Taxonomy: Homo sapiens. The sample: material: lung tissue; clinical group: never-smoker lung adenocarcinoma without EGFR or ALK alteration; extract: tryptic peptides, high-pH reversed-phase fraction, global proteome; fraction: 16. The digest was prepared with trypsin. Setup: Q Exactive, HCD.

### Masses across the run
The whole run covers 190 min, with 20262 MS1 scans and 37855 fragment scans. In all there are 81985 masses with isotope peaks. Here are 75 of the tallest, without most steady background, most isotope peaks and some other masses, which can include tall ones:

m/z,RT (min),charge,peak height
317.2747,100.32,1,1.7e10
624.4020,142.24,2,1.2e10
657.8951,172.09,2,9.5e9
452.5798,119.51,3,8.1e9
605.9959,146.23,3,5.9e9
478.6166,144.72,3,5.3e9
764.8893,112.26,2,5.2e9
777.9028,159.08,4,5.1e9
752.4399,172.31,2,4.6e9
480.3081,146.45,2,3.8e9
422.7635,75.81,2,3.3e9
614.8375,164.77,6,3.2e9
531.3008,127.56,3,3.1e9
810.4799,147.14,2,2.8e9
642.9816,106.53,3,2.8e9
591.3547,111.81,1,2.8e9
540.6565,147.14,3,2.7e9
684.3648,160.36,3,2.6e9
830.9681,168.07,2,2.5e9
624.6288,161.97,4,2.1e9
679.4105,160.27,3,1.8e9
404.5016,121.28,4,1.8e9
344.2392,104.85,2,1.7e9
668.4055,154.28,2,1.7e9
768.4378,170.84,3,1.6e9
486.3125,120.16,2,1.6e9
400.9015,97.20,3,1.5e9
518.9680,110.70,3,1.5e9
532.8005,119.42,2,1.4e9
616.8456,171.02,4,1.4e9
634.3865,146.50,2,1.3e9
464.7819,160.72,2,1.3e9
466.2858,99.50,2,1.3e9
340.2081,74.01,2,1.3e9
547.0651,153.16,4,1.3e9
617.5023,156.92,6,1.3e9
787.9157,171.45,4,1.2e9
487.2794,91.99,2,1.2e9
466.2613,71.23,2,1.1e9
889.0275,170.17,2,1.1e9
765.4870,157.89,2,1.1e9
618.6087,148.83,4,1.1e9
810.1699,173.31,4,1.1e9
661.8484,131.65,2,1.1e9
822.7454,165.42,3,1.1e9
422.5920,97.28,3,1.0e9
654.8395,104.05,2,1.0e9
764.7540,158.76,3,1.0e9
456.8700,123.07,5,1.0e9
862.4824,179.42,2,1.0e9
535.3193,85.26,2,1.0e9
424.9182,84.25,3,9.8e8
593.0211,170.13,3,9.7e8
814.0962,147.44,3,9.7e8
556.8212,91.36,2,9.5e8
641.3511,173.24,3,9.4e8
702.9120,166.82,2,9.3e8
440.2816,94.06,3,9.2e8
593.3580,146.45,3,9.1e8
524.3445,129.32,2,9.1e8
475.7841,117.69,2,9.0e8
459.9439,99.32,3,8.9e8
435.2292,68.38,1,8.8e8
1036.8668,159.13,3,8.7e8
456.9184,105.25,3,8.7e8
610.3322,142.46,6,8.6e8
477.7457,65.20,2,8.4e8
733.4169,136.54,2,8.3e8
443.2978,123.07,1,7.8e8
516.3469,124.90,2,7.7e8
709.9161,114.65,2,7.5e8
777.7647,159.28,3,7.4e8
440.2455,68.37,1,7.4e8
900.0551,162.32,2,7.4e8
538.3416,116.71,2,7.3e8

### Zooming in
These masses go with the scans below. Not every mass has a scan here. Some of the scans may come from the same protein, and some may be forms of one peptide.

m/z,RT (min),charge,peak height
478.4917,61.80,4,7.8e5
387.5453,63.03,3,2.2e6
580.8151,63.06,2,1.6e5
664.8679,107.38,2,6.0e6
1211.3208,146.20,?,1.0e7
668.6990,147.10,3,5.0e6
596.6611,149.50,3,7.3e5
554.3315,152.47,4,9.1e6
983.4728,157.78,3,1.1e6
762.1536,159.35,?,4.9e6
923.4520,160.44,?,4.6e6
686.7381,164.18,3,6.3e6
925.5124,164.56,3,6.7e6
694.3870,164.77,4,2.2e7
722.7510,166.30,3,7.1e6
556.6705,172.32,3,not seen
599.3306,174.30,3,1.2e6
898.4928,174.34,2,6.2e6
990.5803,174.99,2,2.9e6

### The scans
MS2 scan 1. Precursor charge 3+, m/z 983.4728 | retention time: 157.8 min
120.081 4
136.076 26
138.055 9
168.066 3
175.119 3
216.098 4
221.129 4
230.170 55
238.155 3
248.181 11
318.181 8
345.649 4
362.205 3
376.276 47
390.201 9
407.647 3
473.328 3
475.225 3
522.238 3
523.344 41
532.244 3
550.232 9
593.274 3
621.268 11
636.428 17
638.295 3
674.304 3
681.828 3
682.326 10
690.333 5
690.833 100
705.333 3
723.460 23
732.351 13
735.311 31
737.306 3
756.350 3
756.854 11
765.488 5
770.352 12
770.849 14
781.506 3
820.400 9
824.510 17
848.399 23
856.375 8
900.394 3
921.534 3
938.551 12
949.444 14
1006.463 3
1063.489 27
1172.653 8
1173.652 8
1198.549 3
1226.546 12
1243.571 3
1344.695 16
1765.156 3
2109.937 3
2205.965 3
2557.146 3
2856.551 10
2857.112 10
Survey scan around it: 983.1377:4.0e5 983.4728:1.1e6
Peptide call: [TMT6plex]-C[Carbamidomethyl]C[Carbamidomethyl]ANLTGGYMVM[Oxidation]GDSFNTSLFK[TMT6plex] with an M+1 precursor
Match confidence: 50%
Runners-up: [TMT6plex]-C[Carbamidomethyl]C[Carbamidomethyl]ANLTGGYM[Oxidation]VMGDSFNTSLFK[TMT6plex] with an M+1 precursor (40%)
These differ only in where the modification sits.
Source protein: Protein transport protein Sec23B (SEC23B, Q15437)
Peak annotations for the first candidate: immonium F 120.081; immonium Y 136.076; internal-NT 216.098; cleaved tag 230.170; a1 362.205; y1 376.276; b1 390.201; a2 522.238; y2 523.344; b2 550.232; a3 593.274; b3 621.268; y3 636.428; y4 723.460; b4 735.311; a5 820.400; y5 824.510; b5 848.399; y6 938.551; b6 949.444; b7 1006.463; b8 1063.489; y8 1172.653; y8 M+1 1173.652; a9 1198.549; b9 1226.546; y10 1344.695

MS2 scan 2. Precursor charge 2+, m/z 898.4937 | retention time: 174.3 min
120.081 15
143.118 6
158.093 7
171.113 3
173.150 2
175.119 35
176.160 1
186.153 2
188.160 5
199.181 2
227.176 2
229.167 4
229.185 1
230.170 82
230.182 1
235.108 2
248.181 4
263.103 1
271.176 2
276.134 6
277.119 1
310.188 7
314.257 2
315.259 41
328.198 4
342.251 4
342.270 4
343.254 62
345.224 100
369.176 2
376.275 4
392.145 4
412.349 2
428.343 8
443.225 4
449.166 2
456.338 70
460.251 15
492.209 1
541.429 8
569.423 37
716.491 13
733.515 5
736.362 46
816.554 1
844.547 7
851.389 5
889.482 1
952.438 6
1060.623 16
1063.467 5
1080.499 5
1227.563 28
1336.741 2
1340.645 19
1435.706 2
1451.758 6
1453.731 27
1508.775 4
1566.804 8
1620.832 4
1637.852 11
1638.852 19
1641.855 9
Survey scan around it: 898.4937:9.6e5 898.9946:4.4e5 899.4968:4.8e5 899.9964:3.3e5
Peptide call: [TMT6plex]-ILIFQTDFEDGIR
Match confidence: 99%
Source protein: E3 ubiquitin-protein ligase RNF213 (RNF213, Q63HN8)
Peak annotations: immonium F 120.081; internal-GI-CO 143.118; y1-NH3 158.093; internal-GI 171.113; y1 175.119; internal-LI-CO 199.181; internal-LI 227.176; cleaved tag 230.170; internal-DF-CO 235.108; internal-DF 263.103; y2-NH3 271.176; internal-FQ 276.134; internal-FE 277.119; a1 315.259; y3-NH3 328.198; b1 343.254; y3 345.224; internal-DFE 392.145; a2 428.343; y4-NH3 443.225; internal-FEDG 449.166; b2 456.338; y4 460.251; internal-FQTD 492.209; a3 541.429; b3 569.423; b4 716.491; y6 736.362; a5 816.554; b5 844.547; y7 851.389; p-H2O++ 889.482; y8 952.438; b7 1060.623; y9-NH3 1063.467; y9 1080.499; y10 1227.563; b9 1336.741; y11 1340.645; b10 1451.758; y12 1453.731; b11 1508.775

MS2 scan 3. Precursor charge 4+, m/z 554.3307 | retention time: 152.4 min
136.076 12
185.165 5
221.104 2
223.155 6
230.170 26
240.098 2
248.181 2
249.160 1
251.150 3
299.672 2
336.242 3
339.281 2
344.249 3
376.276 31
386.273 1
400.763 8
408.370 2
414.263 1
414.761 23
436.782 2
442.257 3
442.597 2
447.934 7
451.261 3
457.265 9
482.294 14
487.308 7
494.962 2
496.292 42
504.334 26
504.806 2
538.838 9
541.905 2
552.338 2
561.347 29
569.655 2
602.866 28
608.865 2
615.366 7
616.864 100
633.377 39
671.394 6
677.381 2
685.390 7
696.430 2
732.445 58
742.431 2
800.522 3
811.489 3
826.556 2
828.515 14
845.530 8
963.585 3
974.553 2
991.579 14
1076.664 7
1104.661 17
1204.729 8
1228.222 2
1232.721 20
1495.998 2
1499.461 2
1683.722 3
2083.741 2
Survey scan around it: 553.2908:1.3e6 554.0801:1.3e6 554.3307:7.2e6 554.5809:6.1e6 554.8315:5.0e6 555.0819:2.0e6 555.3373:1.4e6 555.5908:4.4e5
Peptide call: [TMT6plex]-RITVEYLQHIVEQK[TMT6plex]
Match confidence: 99%
Source protein: E3 ubiquitin-protein ligase RNF213 (RNF213, Q63HN8)
Peak annotations: immonium Y 136.076; internal-HI-CO 223.155; cleaved tag 230.170; internal-HI 251.150; y1 376.276; b1 386.273; y5-H2O++ 414.263; b5++ 414.761; b9+++ 457.265; y2-NH3 487.308; b10+++ 494.962; b6++ 496.292; y2 504.334; y3-H2O 615.366; b8++ 616.864; y3 633.377; b9++ 685.390; y4 732.445; a5 800.522; b5-NH3 811.489; b5 828.515; y5 845.530; a6 963.585; b6-NH3 974.553; b6 991.579; a7 1076.664; b7 1104.661; a8 1204.729; b8 1232.721

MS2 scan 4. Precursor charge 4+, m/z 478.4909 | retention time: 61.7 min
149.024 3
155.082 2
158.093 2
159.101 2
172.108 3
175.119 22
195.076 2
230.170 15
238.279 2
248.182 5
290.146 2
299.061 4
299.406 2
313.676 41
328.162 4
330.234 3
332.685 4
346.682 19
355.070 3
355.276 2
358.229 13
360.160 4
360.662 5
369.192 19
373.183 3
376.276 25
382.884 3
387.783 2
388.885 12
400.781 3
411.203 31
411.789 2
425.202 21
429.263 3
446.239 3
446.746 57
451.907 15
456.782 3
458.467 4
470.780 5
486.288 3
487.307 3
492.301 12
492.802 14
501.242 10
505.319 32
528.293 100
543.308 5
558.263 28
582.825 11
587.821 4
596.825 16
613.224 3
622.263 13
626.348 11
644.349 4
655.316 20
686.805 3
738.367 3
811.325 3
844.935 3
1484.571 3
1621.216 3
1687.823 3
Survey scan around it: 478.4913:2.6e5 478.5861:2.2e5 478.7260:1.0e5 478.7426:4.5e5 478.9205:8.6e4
Peptide call: [TMT6plex]-QQGLRQDHPGQM[Oxidation]DR
Match confidence: 99%
Source protein: E3 ubiquitin-protein ligase RNF213 (RNF213, Q63HN8)
Peak annotations: y1-NH3 158.093; y1 175.119; cleaved tag 230.170; y2 290.146; y6-CH4SO++ 328.162; a1 330.234; b1 358.229; y6++ 360.160; y3-CH4SO 373.183; b6++ 470.780; b2 486.288; y4-CH4SO 501.242; b7++ 528.293; b3 543.308; y5-CH4SO 558.263; b8-H2O++ 587.821; b8++ 596.825; y5 622.263; y6-CH4SO 655.316

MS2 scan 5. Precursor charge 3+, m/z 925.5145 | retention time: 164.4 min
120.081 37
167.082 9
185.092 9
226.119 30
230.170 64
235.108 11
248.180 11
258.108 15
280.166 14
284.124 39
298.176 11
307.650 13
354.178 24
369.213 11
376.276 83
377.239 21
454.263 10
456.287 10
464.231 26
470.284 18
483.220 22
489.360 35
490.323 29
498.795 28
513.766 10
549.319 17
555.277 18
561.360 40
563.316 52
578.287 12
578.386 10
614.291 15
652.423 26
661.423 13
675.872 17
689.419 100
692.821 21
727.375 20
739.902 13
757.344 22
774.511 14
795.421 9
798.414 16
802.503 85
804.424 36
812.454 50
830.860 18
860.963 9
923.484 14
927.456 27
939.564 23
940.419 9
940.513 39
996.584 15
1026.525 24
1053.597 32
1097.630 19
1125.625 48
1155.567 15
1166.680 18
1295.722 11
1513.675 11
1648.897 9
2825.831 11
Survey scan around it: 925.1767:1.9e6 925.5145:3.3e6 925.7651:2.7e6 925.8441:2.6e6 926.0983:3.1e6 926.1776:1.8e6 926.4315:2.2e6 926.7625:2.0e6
Peptide call: [TMT6plex]-FLAQLHGEPQQELLQC[Carbamidomethyl]YLK[TMT6plex] with an M+1 precursor
Match confidence: 90%
Source protein: E3 ubiquitin-protein ligase RNF213 (RNF213, Q63HN8)
Peak annotations: immonium F 120.081; internal-PQ 226.119; cleaved tag 230.170; internal-QE 258.108; internal-GEP 284.124; internal-PQQ 354.178; y1 376.276; b1 377.239; b6++ 470.284; internal-EPQQ 483.220; y2 489.360; b2 490.323; b7++ 498.795; b3 561.360; b8++ 563.316; y3 652.423; a4 661.423; b10++ 675.872; b4 689.419; b11++ 739.902; a5 774.511; y4-NH3 795.421; b5 802.503; b12++ 804.424; y4 812.454; b13++ 860.963; y5-NH3 923.484; b6 939.564; y5 940.513; b7 996.584; y6 1053.597; a8 1097.630; b8 1125.625; y7 1166.680; y8 1295.722; y11 1648.897

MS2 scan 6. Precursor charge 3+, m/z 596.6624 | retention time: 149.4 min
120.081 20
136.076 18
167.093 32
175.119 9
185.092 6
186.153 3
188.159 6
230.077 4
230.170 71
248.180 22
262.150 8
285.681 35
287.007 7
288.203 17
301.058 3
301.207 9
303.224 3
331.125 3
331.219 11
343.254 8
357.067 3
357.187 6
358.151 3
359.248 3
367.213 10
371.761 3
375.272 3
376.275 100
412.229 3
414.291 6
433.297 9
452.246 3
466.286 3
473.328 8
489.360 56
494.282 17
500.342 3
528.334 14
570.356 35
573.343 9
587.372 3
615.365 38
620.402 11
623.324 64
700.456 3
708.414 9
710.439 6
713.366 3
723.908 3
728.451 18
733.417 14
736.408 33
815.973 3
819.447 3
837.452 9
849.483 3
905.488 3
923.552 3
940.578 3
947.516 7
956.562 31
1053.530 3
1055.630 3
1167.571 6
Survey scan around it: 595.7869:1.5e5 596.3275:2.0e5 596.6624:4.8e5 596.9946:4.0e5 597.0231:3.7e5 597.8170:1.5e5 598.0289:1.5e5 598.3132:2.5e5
Peptide call: [TMT6plex]-TYELTTDNMLK[TMT6plex] with an M+1 precursor
Match confidence: 99%
Source protein: E3 ubiquitin-protein ligase RNF213 (RNF213, Q63HN8)
Peak annotations: immonium Y 136.076; cleaved tag 230.170; a1 303.224; internal-TDN 331.125; b1 331.219; y1-NH3 359.248; y1 376.275; a2 466.286; y2 489.360; b2 494.282; y3 620.402; b3 623.324; a4 708.414; b4 736.408; b5-H2O 819.447; b5 837.452; b7 1053.530; b8 1167.571

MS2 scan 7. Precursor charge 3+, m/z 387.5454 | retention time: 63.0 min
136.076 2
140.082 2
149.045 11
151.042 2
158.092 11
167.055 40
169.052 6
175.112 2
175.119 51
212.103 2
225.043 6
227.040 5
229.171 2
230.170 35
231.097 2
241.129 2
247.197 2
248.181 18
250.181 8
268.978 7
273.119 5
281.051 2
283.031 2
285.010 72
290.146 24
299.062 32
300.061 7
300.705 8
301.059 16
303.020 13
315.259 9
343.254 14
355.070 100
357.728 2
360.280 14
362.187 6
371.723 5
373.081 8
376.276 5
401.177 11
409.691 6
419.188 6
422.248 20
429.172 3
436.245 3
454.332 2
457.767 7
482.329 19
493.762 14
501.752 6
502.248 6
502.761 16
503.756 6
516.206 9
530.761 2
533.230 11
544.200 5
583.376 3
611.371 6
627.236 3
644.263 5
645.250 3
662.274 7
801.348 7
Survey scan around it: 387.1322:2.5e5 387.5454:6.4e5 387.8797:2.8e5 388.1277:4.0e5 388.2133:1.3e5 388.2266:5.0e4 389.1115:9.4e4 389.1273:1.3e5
Peptide call: [TMT6plex]-IRENEDR
Match confidence: 99%
Source protein: E3 ubiquitin-protein ligase RNF213 (RNF213, Q63HN8)
Peak annotations: y1-NH3 158.092; y1 175.119; cleaved tag 230.170; b2++ 250.181; y2-NH3 273.119; y2 290.146; a1 315.259; b1 343.254; b4++ 371.723; y3-H2O 401.177; y6++ 409.691; y3 419.188; b5++ 436.245; b2-NH3 482.329; b6++ 493.762; y4-NH3 516.206; y4 533.230; b3-NH3 611.371; y5-H2O 644.263; y5-NH3 645.250; y5 662.274; y6-NH3 801.348

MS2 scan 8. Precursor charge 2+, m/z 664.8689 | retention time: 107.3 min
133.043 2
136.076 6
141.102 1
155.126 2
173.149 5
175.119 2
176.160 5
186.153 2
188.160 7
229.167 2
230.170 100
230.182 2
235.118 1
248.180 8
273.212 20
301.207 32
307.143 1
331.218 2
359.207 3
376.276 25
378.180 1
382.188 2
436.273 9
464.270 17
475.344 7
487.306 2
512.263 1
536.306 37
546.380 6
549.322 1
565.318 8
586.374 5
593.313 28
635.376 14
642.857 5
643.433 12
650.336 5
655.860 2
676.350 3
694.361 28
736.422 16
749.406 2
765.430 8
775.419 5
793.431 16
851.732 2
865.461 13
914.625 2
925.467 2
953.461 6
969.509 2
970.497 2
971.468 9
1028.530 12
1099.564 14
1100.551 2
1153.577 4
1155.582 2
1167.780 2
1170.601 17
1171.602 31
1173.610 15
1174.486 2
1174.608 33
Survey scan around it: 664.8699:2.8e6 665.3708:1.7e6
Peptide call: [TMT6plex]-AYETVC[Carbamidomethyl]K[TMT6plex]
Match confidence: 99%
Source protein: E3 ubiquitin-protein ligase RNF213 (RNF213, Q63HN8)
Peak annotations: immonium C(cam) 133.043; immonium Y 136.076; cleaved tag 230.170; a1 273.212; b1 301.207; y1 376.276; a2 436.273; b2 464.270; y2 536.306; a3 565.318; b3 593.313; y3 635.376; p-H2O++ 655.860; b4-H2O 676.350; b4 694.361; y4 736.422; a5 765.430; b5-H2O 775.419; b5 793.431; y5 865.461; a6 925.467; b6 953.461; y6 1028.530

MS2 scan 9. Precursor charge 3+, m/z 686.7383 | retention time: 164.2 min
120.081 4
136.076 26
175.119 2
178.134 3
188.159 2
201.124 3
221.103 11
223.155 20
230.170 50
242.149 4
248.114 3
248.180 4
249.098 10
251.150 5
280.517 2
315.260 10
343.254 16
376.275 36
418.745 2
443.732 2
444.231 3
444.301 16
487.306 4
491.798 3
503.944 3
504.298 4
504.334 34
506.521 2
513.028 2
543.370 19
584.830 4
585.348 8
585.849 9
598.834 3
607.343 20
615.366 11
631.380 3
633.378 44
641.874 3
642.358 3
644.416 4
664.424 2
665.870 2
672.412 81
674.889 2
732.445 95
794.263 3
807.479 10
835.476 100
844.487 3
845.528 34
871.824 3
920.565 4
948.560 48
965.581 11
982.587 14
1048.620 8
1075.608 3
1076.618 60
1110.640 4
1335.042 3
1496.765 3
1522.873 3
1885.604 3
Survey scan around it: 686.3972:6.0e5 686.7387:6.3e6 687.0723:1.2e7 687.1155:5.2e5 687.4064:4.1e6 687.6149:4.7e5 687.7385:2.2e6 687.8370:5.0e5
Relative to scan 3, this peptide measures about 156.10 Da lighter. Recurring here: scan 3's y1, y2, y3, y4 and y5. Moved by the same mass, divided by the ion's charge: scan 3's b5 to 672.412 (b4 here), b6 to 835.476 (b5 here), b7 to 948.560 (b6 here), b8 to 1076.618 (b7 here), b9++ to 607.343 (b8++ here).
Peptide call: [TMT6plex]-ITVEYLQHIVEQK[TMT6plex]
Match confidence: 99%
Source protein: E3 ubiquitin-protein ligase RNF213 (RNF213, Q63HN8)
Peak annotations: immonium Y 136.076; internal-TV 201.124; internal-HI-CO 223.155; cleaved tag 230.170; internal-LQ 242.149; internal-HI 251.150; a1 315.260; b1 343.254; y1 376.275; b2 444.301; y2-NH3 487.306; y6++ 491.798; y2 504.334; b3 543.370; b8-NH3++ 598.834; b8++ 607.343; y3-H2O 615.366; y3 633.378; a4 644.416; b4 672.412; y4 732.445; a5 807.479; b5 835.476; y5 845.528; a6 920.565; b6 948.560; y6 982.587; a7 1048.620; b7 1076.618; y7 1110.640

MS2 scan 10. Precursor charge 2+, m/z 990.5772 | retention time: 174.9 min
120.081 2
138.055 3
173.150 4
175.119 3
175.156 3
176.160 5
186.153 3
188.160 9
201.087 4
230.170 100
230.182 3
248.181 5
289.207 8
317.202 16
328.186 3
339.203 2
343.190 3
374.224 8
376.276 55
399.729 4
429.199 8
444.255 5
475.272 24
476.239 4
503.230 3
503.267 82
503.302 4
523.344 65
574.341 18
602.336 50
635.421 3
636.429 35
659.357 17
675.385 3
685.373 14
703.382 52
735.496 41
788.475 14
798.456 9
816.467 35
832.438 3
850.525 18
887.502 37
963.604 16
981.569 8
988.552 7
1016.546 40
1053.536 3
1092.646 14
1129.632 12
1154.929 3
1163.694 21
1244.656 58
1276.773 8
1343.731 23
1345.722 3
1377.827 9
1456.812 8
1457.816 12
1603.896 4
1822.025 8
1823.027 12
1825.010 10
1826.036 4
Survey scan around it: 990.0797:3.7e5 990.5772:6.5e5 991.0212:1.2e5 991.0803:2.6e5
Peptide call: [TMT6plex]-SGEVTLAEIDVIFK[TMT6plex] with an M+1 precursor
Match confidence: 99%
Source protein: E3 ubiquitin-protein ligase RNF213 (RNF213, Q63HN8)
Peak annotations: immonium F 120.081; internal-AE 201.087; cleaved tag 230.170; a1 289.207; b1 317.202; internal-IDV 328.186; b2 374.224; y1 376.276; internal-AEID 429.199; a3 475.272; b3 503.267; y2 523.344; a4 574.341; b4 602.336; y3 636.429; a5 675.385; b5-H2O 685.373; b5 703.382; y4 735.496; a6 788.475; b6-H2O 798.456; b6 816.467; y5 850.525; b7 887.502; y6 963.604; p-NH3++ 981.569; a8 988.552; b8 1016.546; y7 1092.646; b9 1129.632; y8 1163.694; b10 1244.656; y9 1276.773; b11 1343.731; y10 1377.827; b12 1456.812; b12 M+1 1457.816

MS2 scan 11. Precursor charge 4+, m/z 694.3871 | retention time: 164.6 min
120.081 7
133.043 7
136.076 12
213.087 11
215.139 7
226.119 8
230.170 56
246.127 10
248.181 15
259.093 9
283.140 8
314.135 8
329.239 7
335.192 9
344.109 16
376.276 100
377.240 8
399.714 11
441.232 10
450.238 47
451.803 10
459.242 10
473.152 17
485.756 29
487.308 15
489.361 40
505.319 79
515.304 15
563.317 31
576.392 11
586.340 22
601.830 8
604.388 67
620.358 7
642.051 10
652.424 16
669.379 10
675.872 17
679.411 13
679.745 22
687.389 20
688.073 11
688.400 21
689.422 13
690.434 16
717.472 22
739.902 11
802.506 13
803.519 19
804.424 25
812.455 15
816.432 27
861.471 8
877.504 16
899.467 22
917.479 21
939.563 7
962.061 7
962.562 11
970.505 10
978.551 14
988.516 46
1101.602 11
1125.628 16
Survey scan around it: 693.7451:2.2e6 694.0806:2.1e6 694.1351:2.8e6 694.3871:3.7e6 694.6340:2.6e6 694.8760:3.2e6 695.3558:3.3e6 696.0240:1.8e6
Peptide call: [TMT6plex]-FLAQLHGEPQQELLQC[Carbamidomethyl]YLK[TMT6plex] with an M+1 precursor
Match confidence: 98%
Source protein: E3 ubiquitin-protein ligase RNF213 (RNF213, Q63HN8)
Peak annotations: immonium F 120.081; immonium C(cam) 133.043; immonium Y 136.076; cleaved tag 230.170; y1 376.276; b1 377.240; y2 489.361; b8++ 563.317; y3 652.424; b10++ 675.872; b4 689.422; b11++ 739.902; b5 802.506; b12++ 804.424; y4 812.455; y11-NH3++ 816.432; b6 939.563; b8 1125.628

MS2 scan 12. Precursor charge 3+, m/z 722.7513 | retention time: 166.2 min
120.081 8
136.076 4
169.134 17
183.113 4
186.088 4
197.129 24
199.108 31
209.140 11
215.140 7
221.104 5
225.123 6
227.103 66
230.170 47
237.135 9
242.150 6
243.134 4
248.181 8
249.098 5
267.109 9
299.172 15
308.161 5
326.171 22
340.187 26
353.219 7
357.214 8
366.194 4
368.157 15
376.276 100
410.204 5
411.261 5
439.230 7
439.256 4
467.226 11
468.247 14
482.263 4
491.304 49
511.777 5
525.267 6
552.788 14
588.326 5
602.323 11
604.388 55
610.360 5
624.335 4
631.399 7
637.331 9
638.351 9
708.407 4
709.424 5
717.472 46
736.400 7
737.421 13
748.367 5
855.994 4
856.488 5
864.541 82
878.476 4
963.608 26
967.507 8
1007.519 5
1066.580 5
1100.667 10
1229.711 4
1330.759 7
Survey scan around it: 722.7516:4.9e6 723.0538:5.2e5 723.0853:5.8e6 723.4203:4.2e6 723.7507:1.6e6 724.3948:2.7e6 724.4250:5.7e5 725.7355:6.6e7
Peptide call: VPELQGLVTEHVFLLDK[TMT6plex]
Match confidence: 99%
Source protein: E3 ubiquitin-protein ligase RNF213 (RNF213, Q63HN8)
Peak annotations: immonium F 120.081; a2 169.134; internal-QG 186.088; b2 197.129; internal-PE-CO 199.108; internal-HV-CO 209.140; internal-EL-CO 215.140; internal-EL-H2O 225.123; internal-PE 227.103; cleaved tag 230.170; internal-HV 237.135; internal-LQ 242.150; internal-EL 243.134; internal-EH-H2O 249.098; internal-EH 267.109; internal-LQG 299.172; b3-H2O 308.161; b3 326.171; internal-PEL 340.187; internal-TEH 368.157; y1 376.276; a4 411.261; b4 439.256; internal-VTEH 467.226; internal-PELQ 468.247; y2 491.304; internal-PELQG 525.267; b11++ 602.323; y3 604.388; b6 624.335; internal-PELQGL 638.351; a7 709.424; y4 717.472; b7 737.421; y13-NH3++ 855.994; y5 864.541; y6 963.608; b10 1066.580; y7 1100.667; y8 1229.711; y9 1330.759

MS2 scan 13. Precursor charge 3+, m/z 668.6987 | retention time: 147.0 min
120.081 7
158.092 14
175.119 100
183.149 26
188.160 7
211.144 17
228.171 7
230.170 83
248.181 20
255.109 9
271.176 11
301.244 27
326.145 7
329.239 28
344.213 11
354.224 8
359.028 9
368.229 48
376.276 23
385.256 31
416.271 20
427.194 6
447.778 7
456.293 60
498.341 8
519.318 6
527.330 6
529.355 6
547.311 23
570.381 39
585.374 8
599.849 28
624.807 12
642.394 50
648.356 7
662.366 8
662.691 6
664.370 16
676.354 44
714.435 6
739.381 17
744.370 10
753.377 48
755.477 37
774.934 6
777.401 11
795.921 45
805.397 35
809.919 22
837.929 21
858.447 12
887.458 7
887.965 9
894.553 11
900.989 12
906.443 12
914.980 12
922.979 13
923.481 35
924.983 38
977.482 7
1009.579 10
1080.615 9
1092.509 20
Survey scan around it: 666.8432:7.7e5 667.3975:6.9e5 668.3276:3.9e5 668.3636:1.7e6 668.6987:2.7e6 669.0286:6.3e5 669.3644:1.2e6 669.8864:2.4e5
Peptide call: [TMT6plex]-VSMEETADRLGSIPLR with an M+1 precursor
Match confidence: 99%
Source protein: E3 ubiquitin-protein ligase RNF213 (RNF213, Q63HN8)
Peak annotations: y1-NH3 158.092; y1 175.119; internal-IP-CO 183.149; internal-IP 211.144; cleaved tag 230.170; y2-NH3 271.176; a1 301.244; b1 329.239; y3-NH3 368.229; y3 385.256; b2 416.271; y8-NH3++ 447.778; y8++ 456.293; y4 498.341; a3 519.318; b3 547.311; y5 585.374; y11++ 599.849; b9++ 624.807; y6 642.394; a4 648.356; p-H2O+++ 662.366; p-NH3+++ 662.691; y12++ 664.370; b4 676.354; b12-H2O++ 744.370; b12++ 753.377; y7 755.477; a5 777.401; b5 805.397; b13++ 809.919; y15++ 837.929; b14++ 858.447; y8-NH3 894.553; b6 906.443; b15++ 914.980; b7 977.482; y9-NH3 1009.579; y10-NH3 1080.615; b8 1092.509

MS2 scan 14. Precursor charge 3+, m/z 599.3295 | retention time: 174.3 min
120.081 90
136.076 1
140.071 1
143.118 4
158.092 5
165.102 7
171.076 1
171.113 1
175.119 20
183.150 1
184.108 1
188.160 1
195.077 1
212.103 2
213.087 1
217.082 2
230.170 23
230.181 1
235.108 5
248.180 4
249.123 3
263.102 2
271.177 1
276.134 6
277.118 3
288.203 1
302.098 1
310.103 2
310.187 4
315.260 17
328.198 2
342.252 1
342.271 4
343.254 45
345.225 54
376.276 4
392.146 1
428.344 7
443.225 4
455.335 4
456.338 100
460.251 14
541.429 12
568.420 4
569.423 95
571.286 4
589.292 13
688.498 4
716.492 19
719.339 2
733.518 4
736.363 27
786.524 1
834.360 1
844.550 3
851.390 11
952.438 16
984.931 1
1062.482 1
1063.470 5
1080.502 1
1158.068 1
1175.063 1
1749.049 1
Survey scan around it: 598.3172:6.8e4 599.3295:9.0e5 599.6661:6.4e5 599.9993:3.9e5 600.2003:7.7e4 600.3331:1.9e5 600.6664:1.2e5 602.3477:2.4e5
The same neutral mass as scan 2, at another charge and at about the same time. Recurring here: that scan's b5, y1, y3, y4, y6, y7, y8 and y9.
Peptide call: [TMT6plex]-ILIFQTDFEDGIR
Match confidence: 99%
Source protein: E3 ubiquitin-protein ligase RNF213 (RNF213, Q63HN8)
Peak annotations: immonium F 120.081; internal-GI-CO 143.118; y1-NH3 158.092; internal-GI 171.113; y1 175.119; internal-TD 217.082; cleaved tag 230.170; internal-DF-CO 235.108; internal-FE-CO 249.123; internal-DF 263.102; y2-NH3 271.177; internal-FQ 276.134; internal-FE 277.118; y2 288.203; internal-EDG 302.098; a1 315.260; y3-NH3 328.198; b1 343.254; y3 345.225; internal-DFE 392.146; a2 428.344; y4-NH3 443.225; b2 456.338; y4 460.251; a3 541.429; b3 569.423; y5-H2O 571.286; y5 589.292; a4 688.498; b4 716.492; y6-NH3 719.339; y6 736.363; y7-NH3 834.360; b5 844.550; y7 851.390; y8 952.438; y9-H2O 1062.482; y9-NH3 1063.470; y9 1080.502

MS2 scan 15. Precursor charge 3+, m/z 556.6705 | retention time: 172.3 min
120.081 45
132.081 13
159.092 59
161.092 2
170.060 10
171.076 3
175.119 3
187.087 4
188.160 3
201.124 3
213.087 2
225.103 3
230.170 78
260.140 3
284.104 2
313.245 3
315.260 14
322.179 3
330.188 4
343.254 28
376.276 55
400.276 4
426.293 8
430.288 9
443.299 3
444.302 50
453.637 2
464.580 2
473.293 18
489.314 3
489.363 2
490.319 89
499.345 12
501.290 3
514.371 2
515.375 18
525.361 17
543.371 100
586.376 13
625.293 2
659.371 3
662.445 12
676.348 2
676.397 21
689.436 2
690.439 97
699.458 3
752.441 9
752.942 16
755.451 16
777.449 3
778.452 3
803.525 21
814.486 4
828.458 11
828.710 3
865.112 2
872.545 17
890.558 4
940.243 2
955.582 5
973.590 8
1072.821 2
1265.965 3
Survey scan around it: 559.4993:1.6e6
Peptide call: [TMT6plex]-ITVFLSTWNK[TMT6plex] with an M+1 precursor
Match confidence: 99%
Source protein: E3 ubiquitin-protein ligase RNF213 (RNF213, Q63HN8)
Peak annotations: immonium F 120.081; immonium W 159.092; internal-TV 201.124; cleaved tag 230.170; a1 315.260; y3-NH3++ 330.188; b1 343.254; y1 376.276; b2-H2O 426.293; b2 444.302; y2-NH3 473.293; y2 490.319; a3 515.375; b3-H2O 525.361; b3 543.371; y3-NH3 659.371; a4 662.445; y3 676.397; b4 690.439; y4 777.449; y4 M+1 778.452; b5 803.525; b6-H2O 872.545; b6 890.558; b7-H2O 973.590

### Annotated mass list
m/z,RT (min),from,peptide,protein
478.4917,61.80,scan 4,[TMT6plex]-QQGLRQDHPGQM[Oxidation]DR,RNF213
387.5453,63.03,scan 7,[TMT6plex]-IRENEDR,RNF213
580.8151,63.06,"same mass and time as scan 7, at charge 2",[TMT6plex]-IRENEDR,RNF213
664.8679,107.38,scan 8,[TMT6plex]-AYETVC[Carbamidomethyl]K[TMT6plex],RNF213
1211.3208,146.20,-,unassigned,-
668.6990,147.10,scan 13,[TMT6plex]-VSMEETADRLGSIPLR with an M+1 precursor,RNF213
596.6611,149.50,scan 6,[TMT6plex]-TYELTTDNMLK[TMT6plex] with an M+1 precursor,RNF213
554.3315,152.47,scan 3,[TMT6plex]-RITVEYLQHIVEQK[TMT6plex],RNF213
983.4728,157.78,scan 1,[TMT6plex]-C[Carbamidomethyl]C[Carbamidomethyl]ANLTGGYMVM[Oxidation]GDSFNTSLFK[TMT6plex] with an M+1 precursor (site uncertain),SEC23B
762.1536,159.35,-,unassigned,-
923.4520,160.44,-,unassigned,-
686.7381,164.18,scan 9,[TMT6plex]-ITVEYLQHIVEQK[TMT6plex],RNF213
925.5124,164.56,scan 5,[TMT6plex]-FLAQLHGEPQQELLQC[Carbamidomethyl]YLK[TMT6plex] with an M+1 precursor,RNF213
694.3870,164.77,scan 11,[TMT6plex]-FLAQLHGEPQQELLQC[Carbamidomethyl]YLK[TMT6plex] with an M+1 precursor,RNF213
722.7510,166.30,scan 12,VPELQGLVTEHVFLLDK[TMT6plex],RNF213
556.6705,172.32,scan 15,[TMT6plex]-ITVFLSTWNK[TMT6plex] with an M+1 precursor,RNF213
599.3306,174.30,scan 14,[TMT6plex]-ILIFQTDFEDGIR,RNF213
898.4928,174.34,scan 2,[TMT6plex]-ILIFQTDFEDGIR,RNF213
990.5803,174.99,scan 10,[TMT6plex]-SGEVTLAEIDVIFK[TMT6plex] with an M+1 precursor,RNF213

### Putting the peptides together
- Scans 2, 3, 4, 5, 6, 7, 8, 9, 10, 11, 12, 13, 14 and 15: 12 peptides of E3 ubiquitin-protein ligase RNF213 (RNF213, Q63HN8). These scans cover residues 1295-1308, 2392-2402, 2547-2562, 2938-2944, 3374-3386, 3405-3411, 3751-3769, 3941-3957, 4313-4326, 4746-4759 and 4829-4838 of its 5207 residues.